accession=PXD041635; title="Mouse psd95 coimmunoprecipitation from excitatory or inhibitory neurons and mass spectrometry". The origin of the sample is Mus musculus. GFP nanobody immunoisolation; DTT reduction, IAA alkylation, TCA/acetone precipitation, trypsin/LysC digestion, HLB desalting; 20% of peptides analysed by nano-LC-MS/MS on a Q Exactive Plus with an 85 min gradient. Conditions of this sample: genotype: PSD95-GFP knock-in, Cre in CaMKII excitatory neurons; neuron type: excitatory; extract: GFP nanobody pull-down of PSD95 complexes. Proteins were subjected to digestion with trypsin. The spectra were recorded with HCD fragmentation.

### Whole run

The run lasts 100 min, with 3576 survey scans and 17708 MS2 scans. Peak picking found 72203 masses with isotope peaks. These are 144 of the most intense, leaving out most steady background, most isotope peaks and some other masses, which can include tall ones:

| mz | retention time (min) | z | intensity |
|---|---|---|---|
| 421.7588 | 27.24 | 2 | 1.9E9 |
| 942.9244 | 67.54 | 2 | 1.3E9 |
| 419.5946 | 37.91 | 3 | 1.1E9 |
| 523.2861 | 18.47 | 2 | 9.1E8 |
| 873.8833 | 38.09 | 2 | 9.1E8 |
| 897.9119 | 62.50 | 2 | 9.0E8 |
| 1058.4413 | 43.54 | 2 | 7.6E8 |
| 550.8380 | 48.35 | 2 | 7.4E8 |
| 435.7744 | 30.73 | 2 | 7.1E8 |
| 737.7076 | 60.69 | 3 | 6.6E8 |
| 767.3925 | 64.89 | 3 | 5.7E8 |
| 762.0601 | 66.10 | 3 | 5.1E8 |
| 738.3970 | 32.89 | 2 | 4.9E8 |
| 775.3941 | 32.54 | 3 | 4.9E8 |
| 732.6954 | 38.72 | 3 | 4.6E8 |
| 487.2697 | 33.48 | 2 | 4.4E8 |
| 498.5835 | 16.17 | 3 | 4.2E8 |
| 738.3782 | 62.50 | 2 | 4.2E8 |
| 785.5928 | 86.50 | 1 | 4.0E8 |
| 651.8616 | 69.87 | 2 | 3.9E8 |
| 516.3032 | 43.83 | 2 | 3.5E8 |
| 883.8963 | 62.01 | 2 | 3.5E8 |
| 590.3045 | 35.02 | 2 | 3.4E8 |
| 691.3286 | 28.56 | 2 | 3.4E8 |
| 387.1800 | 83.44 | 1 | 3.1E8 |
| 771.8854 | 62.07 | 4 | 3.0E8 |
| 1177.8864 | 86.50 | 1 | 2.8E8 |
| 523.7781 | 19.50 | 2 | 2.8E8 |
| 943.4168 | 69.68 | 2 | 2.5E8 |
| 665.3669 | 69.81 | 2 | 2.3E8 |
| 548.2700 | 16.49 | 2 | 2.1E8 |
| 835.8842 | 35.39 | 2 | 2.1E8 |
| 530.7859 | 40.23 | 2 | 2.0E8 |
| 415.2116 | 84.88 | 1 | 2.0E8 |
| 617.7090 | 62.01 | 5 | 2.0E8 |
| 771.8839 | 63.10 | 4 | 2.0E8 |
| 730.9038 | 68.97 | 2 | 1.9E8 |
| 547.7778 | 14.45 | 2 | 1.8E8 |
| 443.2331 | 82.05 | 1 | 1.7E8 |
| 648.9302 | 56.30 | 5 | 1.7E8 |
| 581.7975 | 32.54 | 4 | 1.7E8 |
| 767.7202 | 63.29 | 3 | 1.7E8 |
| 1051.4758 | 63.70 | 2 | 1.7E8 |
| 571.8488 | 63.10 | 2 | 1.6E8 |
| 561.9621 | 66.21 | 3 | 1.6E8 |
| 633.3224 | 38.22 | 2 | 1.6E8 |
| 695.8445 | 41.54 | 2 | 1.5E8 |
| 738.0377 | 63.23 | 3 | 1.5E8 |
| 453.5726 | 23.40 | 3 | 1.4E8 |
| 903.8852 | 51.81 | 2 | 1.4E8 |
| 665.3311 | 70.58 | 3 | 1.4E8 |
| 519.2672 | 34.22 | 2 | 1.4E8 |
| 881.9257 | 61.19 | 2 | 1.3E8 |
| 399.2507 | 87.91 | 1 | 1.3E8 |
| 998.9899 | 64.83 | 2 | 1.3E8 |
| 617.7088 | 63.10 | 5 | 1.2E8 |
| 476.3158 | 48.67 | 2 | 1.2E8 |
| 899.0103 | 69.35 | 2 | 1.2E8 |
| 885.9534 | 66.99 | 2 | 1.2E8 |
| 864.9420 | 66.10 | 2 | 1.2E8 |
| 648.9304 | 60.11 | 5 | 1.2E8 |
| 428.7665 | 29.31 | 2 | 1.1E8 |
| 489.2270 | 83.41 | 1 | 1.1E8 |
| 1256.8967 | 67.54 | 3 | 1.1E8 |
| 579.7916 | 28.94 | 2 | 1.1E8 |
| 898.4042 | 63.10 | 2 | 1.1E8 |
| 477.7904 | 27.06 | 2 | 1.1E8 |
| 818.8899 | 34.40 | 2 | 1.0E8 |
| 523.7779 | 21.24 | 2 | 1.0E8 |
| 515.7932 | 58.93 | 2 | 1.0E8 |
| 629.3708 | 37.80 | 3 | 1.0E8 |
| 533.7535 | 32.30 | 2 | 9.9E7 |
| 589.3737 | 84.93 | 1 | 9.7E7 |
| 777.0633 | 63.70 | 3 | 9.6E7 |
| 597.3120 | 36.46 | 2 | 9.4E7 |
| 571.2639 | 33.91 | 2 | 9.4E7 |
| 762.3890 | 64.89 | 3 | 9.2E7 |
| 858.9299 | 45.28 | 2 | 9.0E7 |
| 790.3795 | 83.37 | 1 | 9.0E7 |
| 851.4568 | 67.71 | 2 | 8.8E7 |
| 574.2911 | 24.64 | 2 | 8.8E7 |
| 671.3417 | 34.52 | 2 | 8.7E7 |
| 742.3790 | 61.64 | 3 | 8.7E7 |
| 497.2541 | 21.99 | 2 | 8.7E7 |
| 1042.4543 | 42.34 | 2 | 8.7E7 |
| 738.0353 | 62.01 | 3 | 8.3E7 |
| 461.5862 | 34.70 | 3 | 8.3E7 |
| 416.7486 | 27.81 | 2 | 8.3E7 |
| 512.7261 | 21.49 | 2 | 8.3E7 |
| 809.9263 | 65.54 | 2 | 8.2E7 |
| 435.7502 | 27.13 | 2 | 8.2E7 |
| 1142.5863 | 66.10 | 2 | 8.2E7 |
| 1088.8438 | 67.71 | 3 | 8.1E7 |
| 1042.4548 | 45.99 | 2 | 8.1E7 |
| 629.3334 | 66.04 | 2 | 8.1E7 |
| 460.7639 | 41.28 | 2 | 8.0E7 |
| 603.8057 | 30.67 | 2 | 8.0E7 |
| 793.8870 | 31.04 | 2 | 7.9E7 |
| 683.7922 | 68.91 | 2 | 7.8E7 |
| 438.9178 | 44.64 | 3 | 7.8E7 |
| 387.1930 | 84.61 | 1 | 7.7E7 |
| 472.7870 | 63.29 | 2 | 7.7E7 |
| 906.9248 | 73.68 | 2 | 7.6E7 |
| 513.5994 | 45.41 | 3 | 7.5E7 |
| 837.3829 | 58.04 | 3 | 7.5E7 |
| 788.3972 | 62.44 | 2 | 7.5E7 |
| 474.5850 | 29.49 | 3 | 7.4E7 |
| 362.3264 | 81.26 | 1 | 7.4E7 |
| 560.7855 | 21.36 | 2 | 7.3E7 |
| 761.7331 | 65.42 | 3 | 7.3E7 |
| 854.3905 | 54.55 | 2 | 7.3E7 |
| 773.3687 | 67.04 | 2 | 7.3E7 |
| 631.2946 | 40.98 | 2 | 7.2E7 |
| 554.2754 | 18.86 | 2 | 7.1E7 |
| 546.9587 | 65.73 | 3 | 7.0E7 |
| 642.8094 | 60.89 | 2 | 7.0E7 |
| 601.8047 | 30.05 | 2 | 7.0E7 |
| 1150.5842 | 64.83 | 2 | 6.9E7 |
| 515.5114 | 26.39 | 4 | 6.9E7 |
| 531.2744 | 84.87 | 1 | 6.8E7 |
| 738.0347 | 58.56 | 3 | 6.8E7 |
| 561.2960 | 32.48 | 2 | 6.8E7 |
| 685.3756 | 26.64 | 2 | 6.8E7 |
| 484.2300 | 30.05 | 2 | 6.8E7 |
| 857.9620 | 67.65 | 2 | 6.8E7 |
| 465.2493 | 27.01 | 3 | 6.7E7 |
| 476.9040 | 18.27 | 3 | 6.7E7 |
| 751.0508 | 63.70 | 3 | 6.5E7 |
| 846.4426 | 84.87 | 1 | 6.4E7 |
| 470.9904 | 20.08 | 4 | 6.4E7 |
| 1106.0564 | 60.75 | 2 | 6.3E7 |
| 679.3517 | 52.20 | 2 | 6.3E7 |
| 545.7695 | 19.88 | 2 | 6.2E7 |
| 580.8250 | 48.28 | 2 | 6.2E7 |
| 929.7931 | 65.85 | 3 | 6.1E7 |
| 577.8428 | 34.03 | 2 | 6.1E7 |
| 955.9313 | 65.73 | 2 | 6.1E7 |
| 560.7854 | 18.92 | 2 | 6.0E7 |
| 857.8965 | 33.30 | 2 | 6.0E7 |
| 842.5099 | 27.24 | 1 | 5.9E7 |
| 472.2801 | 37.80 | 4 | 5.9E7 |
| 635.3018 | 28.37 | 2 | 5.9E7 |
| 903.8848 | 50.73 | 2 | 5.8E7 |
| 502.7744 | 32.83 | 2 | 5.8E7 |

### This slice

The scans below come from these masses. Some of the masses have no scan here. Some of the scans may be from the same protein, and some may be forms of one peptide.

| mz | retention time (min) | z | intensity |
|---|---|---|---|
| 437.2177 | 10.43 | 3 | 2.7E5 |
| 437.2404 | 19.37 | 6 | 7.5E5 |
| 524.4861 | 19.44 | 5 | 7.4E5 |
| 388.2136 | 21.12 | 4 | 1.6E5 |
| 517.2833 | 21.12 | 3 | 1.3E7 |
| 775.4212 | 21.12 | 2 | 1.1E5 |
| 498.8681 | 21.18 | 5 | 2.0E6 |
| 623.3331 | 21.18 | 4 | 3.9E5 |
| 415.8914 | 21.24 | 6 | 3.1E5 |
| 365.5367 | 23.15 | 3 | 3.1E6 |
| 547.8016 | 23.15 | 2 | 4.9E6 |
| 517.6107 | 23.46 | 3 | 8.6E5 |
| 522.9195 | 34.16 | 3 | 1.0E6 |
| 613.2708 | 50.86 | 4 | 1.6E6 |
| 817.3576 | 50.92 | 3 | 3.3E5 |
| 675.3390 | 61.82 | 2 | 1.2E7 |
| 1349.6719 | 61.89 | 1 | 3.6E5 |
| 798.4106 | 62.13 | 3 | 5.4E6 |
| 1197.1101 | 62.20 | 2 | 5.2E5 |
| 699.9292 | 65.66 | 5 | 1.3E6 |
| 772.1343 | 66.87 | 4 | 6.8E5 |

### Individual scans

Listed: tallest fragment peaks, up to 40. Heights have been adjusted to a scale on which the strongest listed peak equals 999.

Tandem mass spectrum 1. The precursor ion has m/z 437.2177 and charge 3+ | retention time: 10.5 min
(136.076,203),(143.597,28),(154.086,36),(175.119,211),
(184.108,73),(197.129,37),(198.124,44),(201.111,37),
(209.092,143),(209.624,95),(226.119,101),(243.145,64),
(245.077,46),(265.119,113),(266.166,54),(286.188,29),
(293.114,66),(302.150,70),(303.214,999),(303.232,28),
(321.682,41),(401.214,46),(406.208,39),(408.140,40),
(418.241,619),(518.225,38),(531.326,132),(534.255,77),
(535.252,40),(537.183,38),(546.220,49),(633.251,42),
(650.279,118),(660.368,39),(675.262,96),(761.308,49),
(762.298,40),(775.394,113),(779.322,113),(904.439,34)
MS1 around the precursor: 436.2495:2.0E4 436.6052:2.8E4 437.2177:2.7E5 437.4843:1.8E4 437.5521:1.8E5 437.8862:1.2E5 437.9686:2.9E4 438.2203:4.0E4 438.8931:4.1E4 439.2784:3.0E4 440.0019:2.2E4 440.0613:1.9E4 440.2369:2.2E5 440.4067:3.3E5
Ions assigned: 136.08 [immonium Y], 143.60 [y2-17(2+)], 175.12 [y1], 201.11 [y3-17(2+)], 209.62 [y3(2+)], 226.12 [b2-17], 243.15 [b2], 245.08 [int. ED], 265.12 [int. YE-28], 266.17 [y4(2+)], 286.19 [y2-17], 293.11 [int. YE], 302.15 [y7(3+)], 303.21 [y2], 321.68 [y5-18(2+)], 401.21 [y3-17], 406.21 [b3], 408.14 [int. YED], 418.24 [y3], 518.23 [b4-17], 531.33 [y4], 534.26 [y8(2+)], 535.25 [b4], 537.18 [int. YEDE], 633.25 [b5-17], 650.28 [b5], 660.37 [y5], 761.31 [b6-18], 762.30 [b6-17], 775.39 [y6], 779.32 [b6], 904.44 [y7]
Best hit: NKYEDEIN[Deamidated]KR (very strong, 99%)

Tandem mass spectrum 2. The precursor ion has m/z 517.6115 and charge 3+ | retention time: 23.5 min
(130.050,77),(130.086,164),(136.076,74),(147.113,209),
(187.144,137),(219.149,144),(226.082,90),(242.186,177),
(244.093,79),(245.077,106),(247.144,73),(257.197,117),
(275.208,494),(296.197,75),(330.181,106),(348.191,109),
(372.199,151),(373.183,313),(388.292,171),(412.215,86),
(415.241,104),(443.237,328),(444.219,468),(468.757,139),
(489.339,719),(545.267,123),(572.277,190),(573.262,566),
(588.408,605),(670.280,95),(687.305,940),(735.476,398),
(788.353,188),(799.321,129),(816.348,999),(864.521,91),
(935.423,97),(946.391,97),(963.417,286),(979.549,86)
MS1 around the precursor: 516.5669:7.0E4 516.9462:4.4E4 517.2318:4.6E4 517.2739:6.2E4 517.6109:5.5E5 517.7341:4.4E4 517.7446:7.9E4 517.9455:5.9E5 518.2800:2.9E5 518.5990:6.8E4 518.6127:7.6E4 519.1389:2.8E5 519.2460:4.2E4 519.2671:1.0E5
Ions assigned: 130.09 [y1-17], 147.11 [y1], 219.15 [int. FV-28], 242.19 [int. IK], 245.08 [int. EN[Deamidated]], 247.14 [int. FV], 257.20 [y2-18], 275.21 [y2], 330.18 [int. FVT-18], 348.19 [int. FVT], 372.20 [b3], 388.29 [y3], 415.24 [a4], 443.24 [b4], 489.34 [y4], 572.28 [b5], 573.26 [b10-18(2+)], 588.41 [y5], 670.28 [b6-17], 687.31 [b6], 735.48 [y6], 788.35 [a7], 799.32 [b7-17], 816.35 [b7], 864.52 [y7], 935.42 [a8], 946.39 [b8-17], 963.42 [b8], 979.55 [y8]
Best hit: RTNAEN[Deamidated]EFVTIKK (moderate, 70%) / RTN[Deamidated]AENEFVTIKK (very weak, 25%)
Same sequence; the site is what is uncertain.

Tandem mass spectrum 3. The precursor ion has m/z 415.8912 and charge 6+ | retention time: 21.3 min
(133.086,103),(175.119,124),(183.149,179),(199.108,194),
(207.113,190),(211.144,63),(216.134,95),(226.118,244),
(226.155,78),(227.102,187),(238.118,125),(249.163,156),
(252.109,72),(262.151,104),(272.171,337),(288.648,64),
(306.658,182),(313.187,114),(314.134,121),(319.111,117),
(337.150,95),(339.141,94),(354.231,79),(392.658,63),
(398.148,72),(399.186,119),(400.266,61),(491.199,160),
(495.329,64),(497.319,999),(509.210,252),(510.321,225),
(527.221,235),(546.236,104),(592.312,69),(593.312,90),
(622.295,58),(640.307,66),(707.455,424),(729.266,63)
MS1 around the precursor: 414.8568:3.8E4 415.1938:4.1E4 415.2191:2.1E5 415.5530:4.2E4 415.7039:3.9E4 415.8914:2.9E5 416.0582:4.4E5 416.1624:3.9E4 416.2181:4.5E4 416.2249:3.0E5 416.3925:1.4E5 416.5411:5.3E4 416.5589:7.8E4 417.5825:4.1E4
Ions assigned: 175.12 [y1], 183.15 [int. LP-28], 199.11 [int. PE-28], 211.14 [int. LP], 216.13 [int. SK], 226.16 [int. KP], 227.10 [int. PE], 249.16 [y4(2+)], 252.11 [b3], 272.17 [y2], 313.19 [int. KPS], 314.13 [int. PES], 339.14 [b4], 354.23 [y6(2+)], 400.27 [y3], 497.32 [y4], 509.21 [b6-18], 510.32 [y9(2+)], 527.22 [b6], 622.30 [b7-18], 640.31 [b7], 707.46 [y6]
Best hit: GGHSSTLPESFENKPSKPIPKPR (strong, 90%)

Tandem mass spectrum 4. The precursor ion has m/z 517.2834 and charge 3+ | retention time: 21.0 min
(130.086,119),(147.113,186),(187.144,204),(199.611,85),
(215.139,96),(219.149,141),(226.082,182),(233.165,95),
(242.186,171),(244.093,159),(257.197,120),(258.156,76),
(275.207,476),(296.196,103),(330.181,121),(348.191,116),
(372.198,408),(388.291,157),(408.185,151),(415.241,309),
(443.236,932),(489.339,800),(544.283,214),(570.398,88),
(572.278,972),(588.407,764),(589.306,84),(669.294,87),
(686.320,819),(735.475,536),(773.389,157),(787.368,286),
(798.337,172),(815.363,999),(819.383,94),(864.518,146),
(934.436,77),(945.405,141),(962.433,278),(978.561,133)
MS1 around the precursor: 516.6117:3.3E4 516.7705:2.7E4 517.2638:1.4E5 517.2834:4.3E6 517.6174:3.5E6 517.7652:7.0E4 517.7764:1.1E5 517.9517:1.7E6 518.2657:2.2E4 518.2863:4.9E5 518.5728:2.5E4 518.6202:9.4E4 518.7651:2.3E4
Ions assigned: 130.09 [y1-17], 147.11 [y1], 187.14 [int. TI-28], 215.14 [int. TI], 226.08 [int. EN-18], 242.19 [int. IK], 244.09 [int. EN], 257.20 [y2-18], 258.16 [b2], 275.21 [y2], 330.18 [int. FVT-18], 348.19 [int. FVT], 372.20 [b3], 388.29 [y3], 408.19 [b7(2+)], 415.24 [a4], 443.24 [b4], 489.34 [y4], 544.28 [a5], 570.40 [y5-18], 572.28 [b5], 588.41 [y5], 669.29 [b6-17], 686.32 [b6], 735.48 [y6], 787.37 [a7], 798.34 [b7-17], 815.36 [b7], 864.52 [y7], 934.44 [a8], 945.41 [b8-17], 962.43 [b8], 978.56 [y8]
Best hit: RTNAENEFVTIKK (very strong, 99%)

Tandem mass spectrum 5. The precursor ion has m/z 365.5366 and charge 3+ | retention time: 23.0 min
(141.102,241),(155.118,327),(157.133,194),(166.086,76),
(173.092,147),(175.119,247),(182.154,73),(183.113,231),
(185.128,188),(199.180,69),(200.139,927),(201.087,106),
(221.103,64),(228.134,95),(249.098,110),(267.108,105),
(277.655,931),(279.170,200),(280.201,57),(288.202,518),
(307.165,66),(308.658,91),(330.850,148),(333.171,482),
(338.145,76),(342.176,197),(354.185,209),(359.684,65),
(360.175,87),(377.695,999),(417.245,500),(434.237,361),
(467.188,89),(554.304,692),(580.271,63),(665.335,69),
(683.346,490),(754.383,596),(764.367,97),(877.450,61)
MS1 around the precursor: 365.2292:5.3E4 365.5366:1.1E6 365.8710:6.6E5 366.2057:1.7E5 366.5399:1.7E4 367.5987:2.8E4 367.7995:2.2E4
Ions assigned: 157.13 [int. IA-28], 173.09 [int. AE-28], 175.12 [y1], 185.13 [int. IA], 200.14 [a2], 201.09 [int. AE], 228.13 [b2], 249.10 [int. EH-18], 267.11 [int. EH], 277.66 [y4(2+)], 288.20 [y2], 333.17 [y5-18(2+)], 338.15 [int. AEH], 342.18 [y5(2+)], 377.70 [y6(2+)], 417.25 [y3], 434.24 [y7(2+)], 467.19 [int. AEHE], 554.30 [y4], 665.34 [y5-18], 683.35 [y5], 754.38 [y6]
Best hit: NIIAEHEIR (very strong, 99%)

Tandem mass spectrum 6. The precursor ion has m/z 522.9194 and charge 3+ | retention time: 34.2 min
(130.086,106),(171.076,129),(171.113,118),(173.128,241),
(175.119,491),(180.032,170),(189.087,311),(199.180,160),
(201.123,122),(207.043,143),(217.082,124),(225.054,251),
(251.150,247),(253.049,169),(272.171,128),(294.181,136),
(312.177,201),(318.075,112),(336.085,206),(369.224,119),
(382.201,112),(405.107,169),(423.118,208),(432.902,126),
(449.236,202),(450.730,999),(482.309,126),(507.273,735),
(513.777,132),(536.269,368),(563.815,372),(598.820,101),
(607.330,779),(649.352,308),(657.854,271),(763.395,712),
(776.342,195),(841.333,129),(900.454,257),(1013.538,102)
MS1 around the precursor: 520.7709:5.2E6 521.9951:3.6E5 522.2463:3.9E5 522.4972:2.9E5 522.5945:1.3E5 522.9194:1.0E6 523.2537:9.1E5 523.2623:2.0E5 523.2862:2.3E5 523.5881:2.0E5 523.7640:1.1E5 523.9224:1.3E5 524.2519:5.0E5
Ions assigned: 171.08 [int. TS-18], 173.13 [int. SI-28], 175.12 [y1], 189.09 [int. TS], 201.12 [int. SI], 225.05 [a2], 251.15 [int. LH], 253.05 [b2], 312.18 [y2], 336.09 [b3-18], 382.20 [y6(2+)], 423.12 [b4-18], 449.24 [y3], 450.73 [y7(2+)], 507.27 [y8(2+)], 536.27 [y4], 563.82 [y9(2+)], 598.82 [y10-17(2+)], 607.33 [y10(2+)], 649.35 [y5], 657.85 [y11(2+)], 763.40 [y6], 900.45 [y7], 1013.54 [y8]
Best hit: C[Trioxidation]TTSILHNLSHHR (strong, 85%)

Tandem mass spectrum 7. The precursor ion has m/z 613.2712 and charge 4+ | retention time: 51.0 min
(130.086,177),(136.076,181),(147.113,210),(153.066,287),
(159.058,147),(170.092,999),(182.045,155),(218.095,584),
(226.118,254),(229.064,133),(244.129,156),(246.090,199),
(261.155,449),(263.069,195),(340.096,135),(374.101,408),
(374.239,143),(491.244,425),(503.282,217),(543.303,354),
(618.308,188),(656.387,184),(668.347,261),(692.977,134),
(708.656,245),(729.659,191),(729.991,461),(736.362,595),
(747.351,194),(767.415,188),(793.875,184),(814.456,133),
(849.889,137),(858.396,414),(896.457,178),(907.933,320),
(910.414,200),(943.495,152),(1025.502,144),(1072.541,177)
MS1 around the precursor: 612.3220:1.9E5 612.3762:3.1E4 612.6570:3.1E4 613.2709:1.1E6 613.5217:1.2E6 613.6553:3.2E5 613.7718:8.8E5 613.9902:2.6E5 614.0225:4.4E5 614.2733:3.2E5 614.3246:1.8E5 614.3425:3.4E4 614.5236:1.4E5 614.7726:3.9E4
Ions assigned: 130.09 [y1-17], 136.08 [immonium Y], 147.11 [y1], 218.10 [a2], 229.06 [b2-17], 244.13 [y2-17], 246.09 [b2], 261.16 [y2], 263.07 [int. DM[Oxidation]], 374.24 [y3], 491.24 [y11(3+)], 503.28 [y4], 618.31 [y5], 692.98 [y16(3+)], 736.36 [y11(2+)], 747.35 [y6], 793.88 [y12(2+)], 849.89 [y13-17(2+)], 858.40 [y13(2+)], 907.93 [y14(2+)], 910.41 [y7]
Best hit: NMQDM[Oxidation]VEDYRNKYEDEINK (very strong, 99%)

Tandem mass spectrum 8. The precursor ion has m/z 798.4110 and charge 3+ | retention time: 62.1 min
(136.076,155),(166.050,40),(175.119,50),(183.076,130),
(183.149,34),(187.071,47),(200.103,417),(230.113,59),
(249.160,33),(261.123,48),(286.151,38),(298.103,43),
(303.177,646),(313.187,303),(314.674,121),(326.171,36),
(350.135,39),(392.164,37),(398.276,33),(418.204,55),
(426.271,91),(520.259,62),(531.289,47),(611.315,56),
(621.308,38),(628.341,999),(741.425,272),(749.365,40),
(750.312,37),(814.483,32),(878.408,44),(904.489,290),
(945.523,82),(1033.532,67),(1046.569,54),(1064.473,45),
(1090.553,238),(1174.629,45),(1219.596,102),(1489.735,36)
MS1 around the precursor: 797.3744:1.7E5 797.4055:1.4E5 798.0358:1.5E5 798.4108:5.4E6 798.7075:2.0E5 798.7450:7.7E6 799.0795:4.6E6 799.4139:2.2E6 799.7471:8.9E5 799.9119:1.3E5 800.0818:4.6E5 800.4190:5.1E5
Ions assigned: 136.08 [immonium Y], 175.12 [y1], 183.08 [b2-17], 187.07 [int. EG], 200.10 [b2], 230.11 [int. TQ], 261.12 [int. PY], 286.15 [y2-17], 303.18 [y2], 313.19 [b3], 314.67 [y5(2+)], 326.17 [int. PLD], 350.14 [int. GEY], 392.16 [int. PYM], 398.28 [a4], 418.20 [y3], 426.27 [b4], 520.26 [int. KPYM], 531.29 [y4], 611.32 [y5-17], 628.34 [y5], 741.43 [y6], 750.31 [int. PYMTQE], 814.48 [b7], 904.49 [y7], 945.52 [b8], 1033.53 [y8], 1046.57 [b9], 1090.55 [y9], 1174.63 [b10], 1219.60 [y10], 1489.74 [b13]
Best hit: AQLIKPYMTQEGEYLPLDQR (very strong, 99%)

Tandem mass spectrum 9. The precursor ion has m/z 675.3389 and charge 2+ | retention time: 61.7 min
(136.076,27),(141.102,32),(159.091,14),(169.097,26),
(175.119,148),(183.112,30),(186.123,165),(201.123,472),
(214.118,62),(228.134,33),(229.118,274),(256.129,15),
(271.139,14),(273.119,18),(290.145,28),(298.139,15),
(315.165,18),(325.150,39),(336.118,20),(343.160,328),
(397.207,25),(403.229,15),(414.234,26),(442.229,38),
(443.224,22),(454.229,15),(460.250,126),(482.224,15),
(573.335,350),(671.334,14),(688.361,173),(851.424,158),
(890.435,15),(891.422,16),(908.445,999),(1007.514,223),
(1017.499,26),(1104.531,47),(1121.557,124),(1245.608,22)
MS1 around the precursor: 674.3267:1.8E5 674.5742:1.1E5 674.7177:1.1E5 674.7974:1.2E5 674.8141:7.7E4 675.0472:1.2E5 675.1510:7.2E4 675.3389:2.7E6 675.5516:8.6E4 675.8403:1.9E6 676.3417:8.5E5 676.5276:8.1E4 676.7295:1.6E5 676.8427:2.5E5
Ions assigned: 136.08 [immonium Y], 175.12 [y1], 186.12 [int. NV-28], 201.12 [a2], 214.12 [int. NV], 228.13 [int. LN], 229.12 [b2], 271.14 [int. NVG], 273.12 [y2-17], 290.15 [y2], 315.17 [a3], 325.15 [b3-18], 336.12 [int. GYD], 343.16 [b3], 403.23 [y3], 414.23 [a4], 442.23 [b4], 443.22 [y4-17], 460.25 [y4], 482.22 [b5-17], 573.34 [y5], 671.33 [y6-17], 688.36 [y6], 851.42 [y7], 891.42 [y8-17], 908.45 [y8], 1007.51 [y9], 1104.53 [y10-17], 1121.56 [y10]
Best hit: DLNVGYDIGLDR (very strong, 99%)

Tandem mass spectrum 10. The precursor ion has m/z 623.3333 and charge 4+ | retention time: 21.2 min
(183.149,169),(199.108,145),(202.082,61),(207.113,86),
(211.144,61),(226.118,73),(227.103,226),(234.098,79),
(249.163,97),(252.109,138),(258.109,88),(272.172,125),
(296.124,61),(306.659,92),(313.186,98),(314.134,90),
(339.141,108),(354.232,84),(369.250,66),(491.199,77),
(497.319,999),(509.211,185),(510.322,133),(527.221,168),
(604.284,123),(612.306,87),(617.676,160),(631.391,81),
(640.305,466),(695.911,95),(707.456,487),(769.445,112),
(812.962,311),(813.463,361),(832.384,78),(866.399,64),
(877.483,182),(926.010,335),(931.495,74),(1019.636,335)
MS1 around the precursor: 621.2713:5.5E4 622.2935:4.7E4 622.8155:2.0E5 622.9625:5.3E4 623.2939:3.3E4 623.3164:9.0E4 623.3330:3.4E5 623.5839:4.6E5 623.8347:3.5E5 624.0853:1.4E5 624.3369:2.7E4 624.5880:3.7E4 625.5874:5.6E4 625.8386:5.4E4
Same neutral mass as scan 3, in a different charge state and at about the same time. The peaks in common include scan 3's b6, b7, y2, y4, y4(2+), y6, y6(2+) and y9(2+).
Ions assigned: 183.15 [int. LP-28], 199.11 [int. PE-28], 211.14 [int. LP], 227.10 [int. PE], 234.10 [b3-18], 249.16 [y4(2+)], 252.11 [b3], 272.17 [y2], 296.12 [int. PES-18], 313.19 [int. KPS], 314.13 [int. PES], 339.14 [b4], 354.23 [y6(2+)], 497.32 [y4], 509.21 [b6-18], 510.32 [y9(2+)], 527.22 [b6], 612.31 [a7], 617.68 [y16(3+)], 631.39 [y11(2+)], 640.31 [b7], 695.91 [y12(2+)], 707.46 [y6], 769.45 [y13(2+)], 812.96 [y14(2+)], 813.46 [y14(2+) 13C], 866.40 [b9], 877.48 [y15(2+)], 926.01 [y16(2+)], 1019.64 [y9]
Best hit: GGHSSTLPESFENKPSKPIPKPR (very strong, 99%)

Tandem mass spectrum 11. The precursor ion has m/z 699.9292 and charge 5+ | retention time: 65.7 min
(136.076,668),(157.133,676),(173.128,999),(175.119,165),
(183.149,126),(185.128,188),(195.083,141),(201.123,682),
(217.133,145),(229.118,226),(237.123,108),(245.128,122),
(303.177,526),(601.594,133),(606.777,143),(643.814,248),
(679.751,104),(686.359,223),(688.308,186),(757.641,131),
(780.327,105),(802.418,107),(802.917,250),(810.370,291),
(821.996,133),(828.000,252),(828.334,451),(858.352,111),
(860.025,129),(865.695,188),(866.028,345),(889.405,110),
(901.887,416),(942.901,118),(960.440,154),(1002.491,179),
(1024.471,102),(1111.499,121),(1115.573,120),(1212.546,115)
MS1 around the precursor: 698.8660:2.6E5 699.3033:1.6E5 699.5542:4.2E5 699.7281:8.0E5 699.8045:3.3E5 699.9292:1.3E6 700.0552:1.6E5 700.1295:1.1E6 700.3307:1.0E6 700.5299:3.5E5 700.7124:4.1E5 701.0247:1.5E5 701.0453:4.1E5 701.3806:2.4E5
Ions assigned: none made
Best hit: no reliable match

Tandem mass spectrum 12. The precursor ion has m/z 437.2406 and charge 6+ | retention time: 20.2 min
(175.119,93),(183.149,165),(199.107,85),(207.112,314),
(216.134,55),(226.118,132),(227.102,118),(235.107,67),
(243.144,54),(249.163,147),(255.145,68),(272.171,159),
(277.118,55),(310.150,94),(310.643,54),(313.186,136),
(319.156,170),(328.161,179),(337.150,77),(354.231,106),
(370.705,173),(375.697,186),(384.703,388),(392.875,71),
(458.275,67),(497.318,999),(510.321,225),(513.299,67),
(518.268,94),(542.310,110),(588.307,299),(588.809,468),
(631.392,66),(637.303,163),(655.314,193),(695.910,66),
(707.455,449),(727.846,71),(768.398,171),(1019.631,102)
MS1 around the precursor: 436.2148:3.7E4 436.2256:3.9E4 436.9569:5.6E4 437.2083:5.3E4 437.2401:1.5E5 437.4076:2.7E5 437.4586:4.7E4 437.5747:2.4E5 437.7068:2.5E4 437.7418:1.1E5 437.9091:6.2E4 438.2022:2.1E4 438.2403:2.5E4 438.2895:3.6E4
Relative to scan 10, this peptide measures about 128.10 Da heavier. Recurring here: that scan's y4, y4(2+), y6, y6(2+), y9, y9(2+), y11(2+) and y12(2+). Moved by the same mass: scan 10's b6 to 655.31 (b7 here), b7 to 768.40 (b8 here).
Ions assigned: 175.12 [y1], 199.11 [int. PE-28], 207.11 [int. SF-28], 216.13 [int. SK], 226.12 [b3-17], 227.10 [int. PE], 235.11 [int. SF], 243.14 [b3], 249.16 [y4(2+)], 255.15 [y2-17], 272.17 [y2], 277.12 [int. FE], 313.19 [int. KPS], 319.16 [b7-18(2+)], 328.16 [b7(2+)], 354.23 [y6(2+)], 375.70 [b8-18(2+)], 384.70 [b8(2+)], 497.32 [y4], 510.32 [y9(2+)], 513.30 [y13(3+)], 542.31 [y14(3+)], 631.39 [y11(2+)], 637.30 [b7-18], 655.31 [b7], 695.91 [y12(2+)], 707.46 [y6], 768.40 [b8], 1019.63 [y9]
Best hit: KGGHSSTLPESFENKPSKPIPKPR (very strong, 99%)

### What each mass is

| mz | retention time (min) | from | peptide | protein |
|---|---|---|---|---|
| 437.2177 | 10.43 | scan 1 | NKYEDEIN[Deamidated]KR | KRT1 of Homo sapiens (or a close relative), a contaminant |
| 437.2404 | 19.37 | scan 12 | KGGHSSTLPESFENKPSKPIPKPR | Anks1b |
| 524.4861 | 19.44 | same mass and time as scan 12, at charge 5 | KGGHSSTLPESFENKPSKPIPKPR | Anks1b |
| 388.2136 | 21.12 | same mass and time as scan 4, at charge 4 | RTNAENEFVTIKK | KRT1 of Homo sapiens (or a close relative), a contaminant |
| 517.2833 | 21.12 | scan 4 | RTNAENEFVTIKK | KRT1 of Homo sapiens (or a close relative), a contaminant |
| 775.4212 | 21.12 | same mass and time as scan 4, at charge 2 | RTNAENEFVTIKK | KRT1 of Homo sapiens (or a close relative), a contaminant |
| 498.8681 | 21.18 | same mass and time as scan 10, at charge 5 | GGHSSTLPESFENKPSKPIPKPR | Anks1b |
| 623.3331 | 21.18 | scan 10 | GGHSSTLPESFENKPSKPIPKPR | Anks1b |
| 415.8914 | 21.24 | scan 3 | GGHSSTLPESFENKPSKPIPKPR | Anks1b |
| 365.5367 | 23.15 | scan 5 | NIIAEHEIR | Anks1b |
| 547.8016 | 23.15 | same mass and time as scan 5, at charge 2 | NIIAEHEIR | Anks1b |
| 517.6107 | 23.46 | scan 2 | RTNAEN[Deamidated]EFVTIKK (site uncertain) | KRT1 of Homo sapiens (or a close relative), a contaminant |
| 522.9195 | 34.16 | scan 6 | C[Trioxidation]TTSILHNLSHHR | Jup |
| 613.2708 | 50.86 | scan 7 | NMQDM[Oxidation]VEDYRNKYEDEINK | KRT1 of Homo sapiens (or a close relative), a contaminant |
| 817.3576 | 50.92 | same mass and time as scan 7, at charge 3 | NMQDM[Oxidation]VEDYRNKYEDEINK | KRT1 of Homo sapiens (or a close relative), a contaminant |
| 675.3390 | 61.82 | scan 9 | DLNVGYDIGLDR | Kcnj4 |
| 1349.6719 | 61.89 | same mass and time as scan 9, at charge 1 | DLNVGYDIGLDR | Kcnj4 |
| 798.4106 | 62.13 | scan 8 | AQLIKPYMTQEGEYLPLDQR | Kcnj4 |
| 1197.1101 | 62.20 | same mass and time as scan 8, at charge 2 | AQLIKPYMTQEGEYLPLDQR | Kcnj4 |
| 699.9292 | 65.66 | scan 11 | unknown | - |
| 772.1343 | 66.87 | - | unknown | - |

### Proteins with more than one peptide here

- Scans 1, 2, 4 and 7: 3 peptides of Keratin, type II cytoskeletal 1 (KRT1, P04264, Homo sapiens), a common contaminant. These scans cover residues 258-289 of its 644 residues. 1 of the peptides could also come from a close relative.
- Scans 3, 5, 10 and 12: 3 peptides of Ankyrin repeat and sterile alpha motif domain-containing protein 1B (Anks1b, Q8BIZ1). These scans cover residues 1122-1130 and 1193-1216 of its 1259 residues.
- Scans 8 and 9: 2 peptides of Inward rectifier potassium channel 4 (Kcnj4, P52189). These scans cover residues 220-251 of its 445 residues.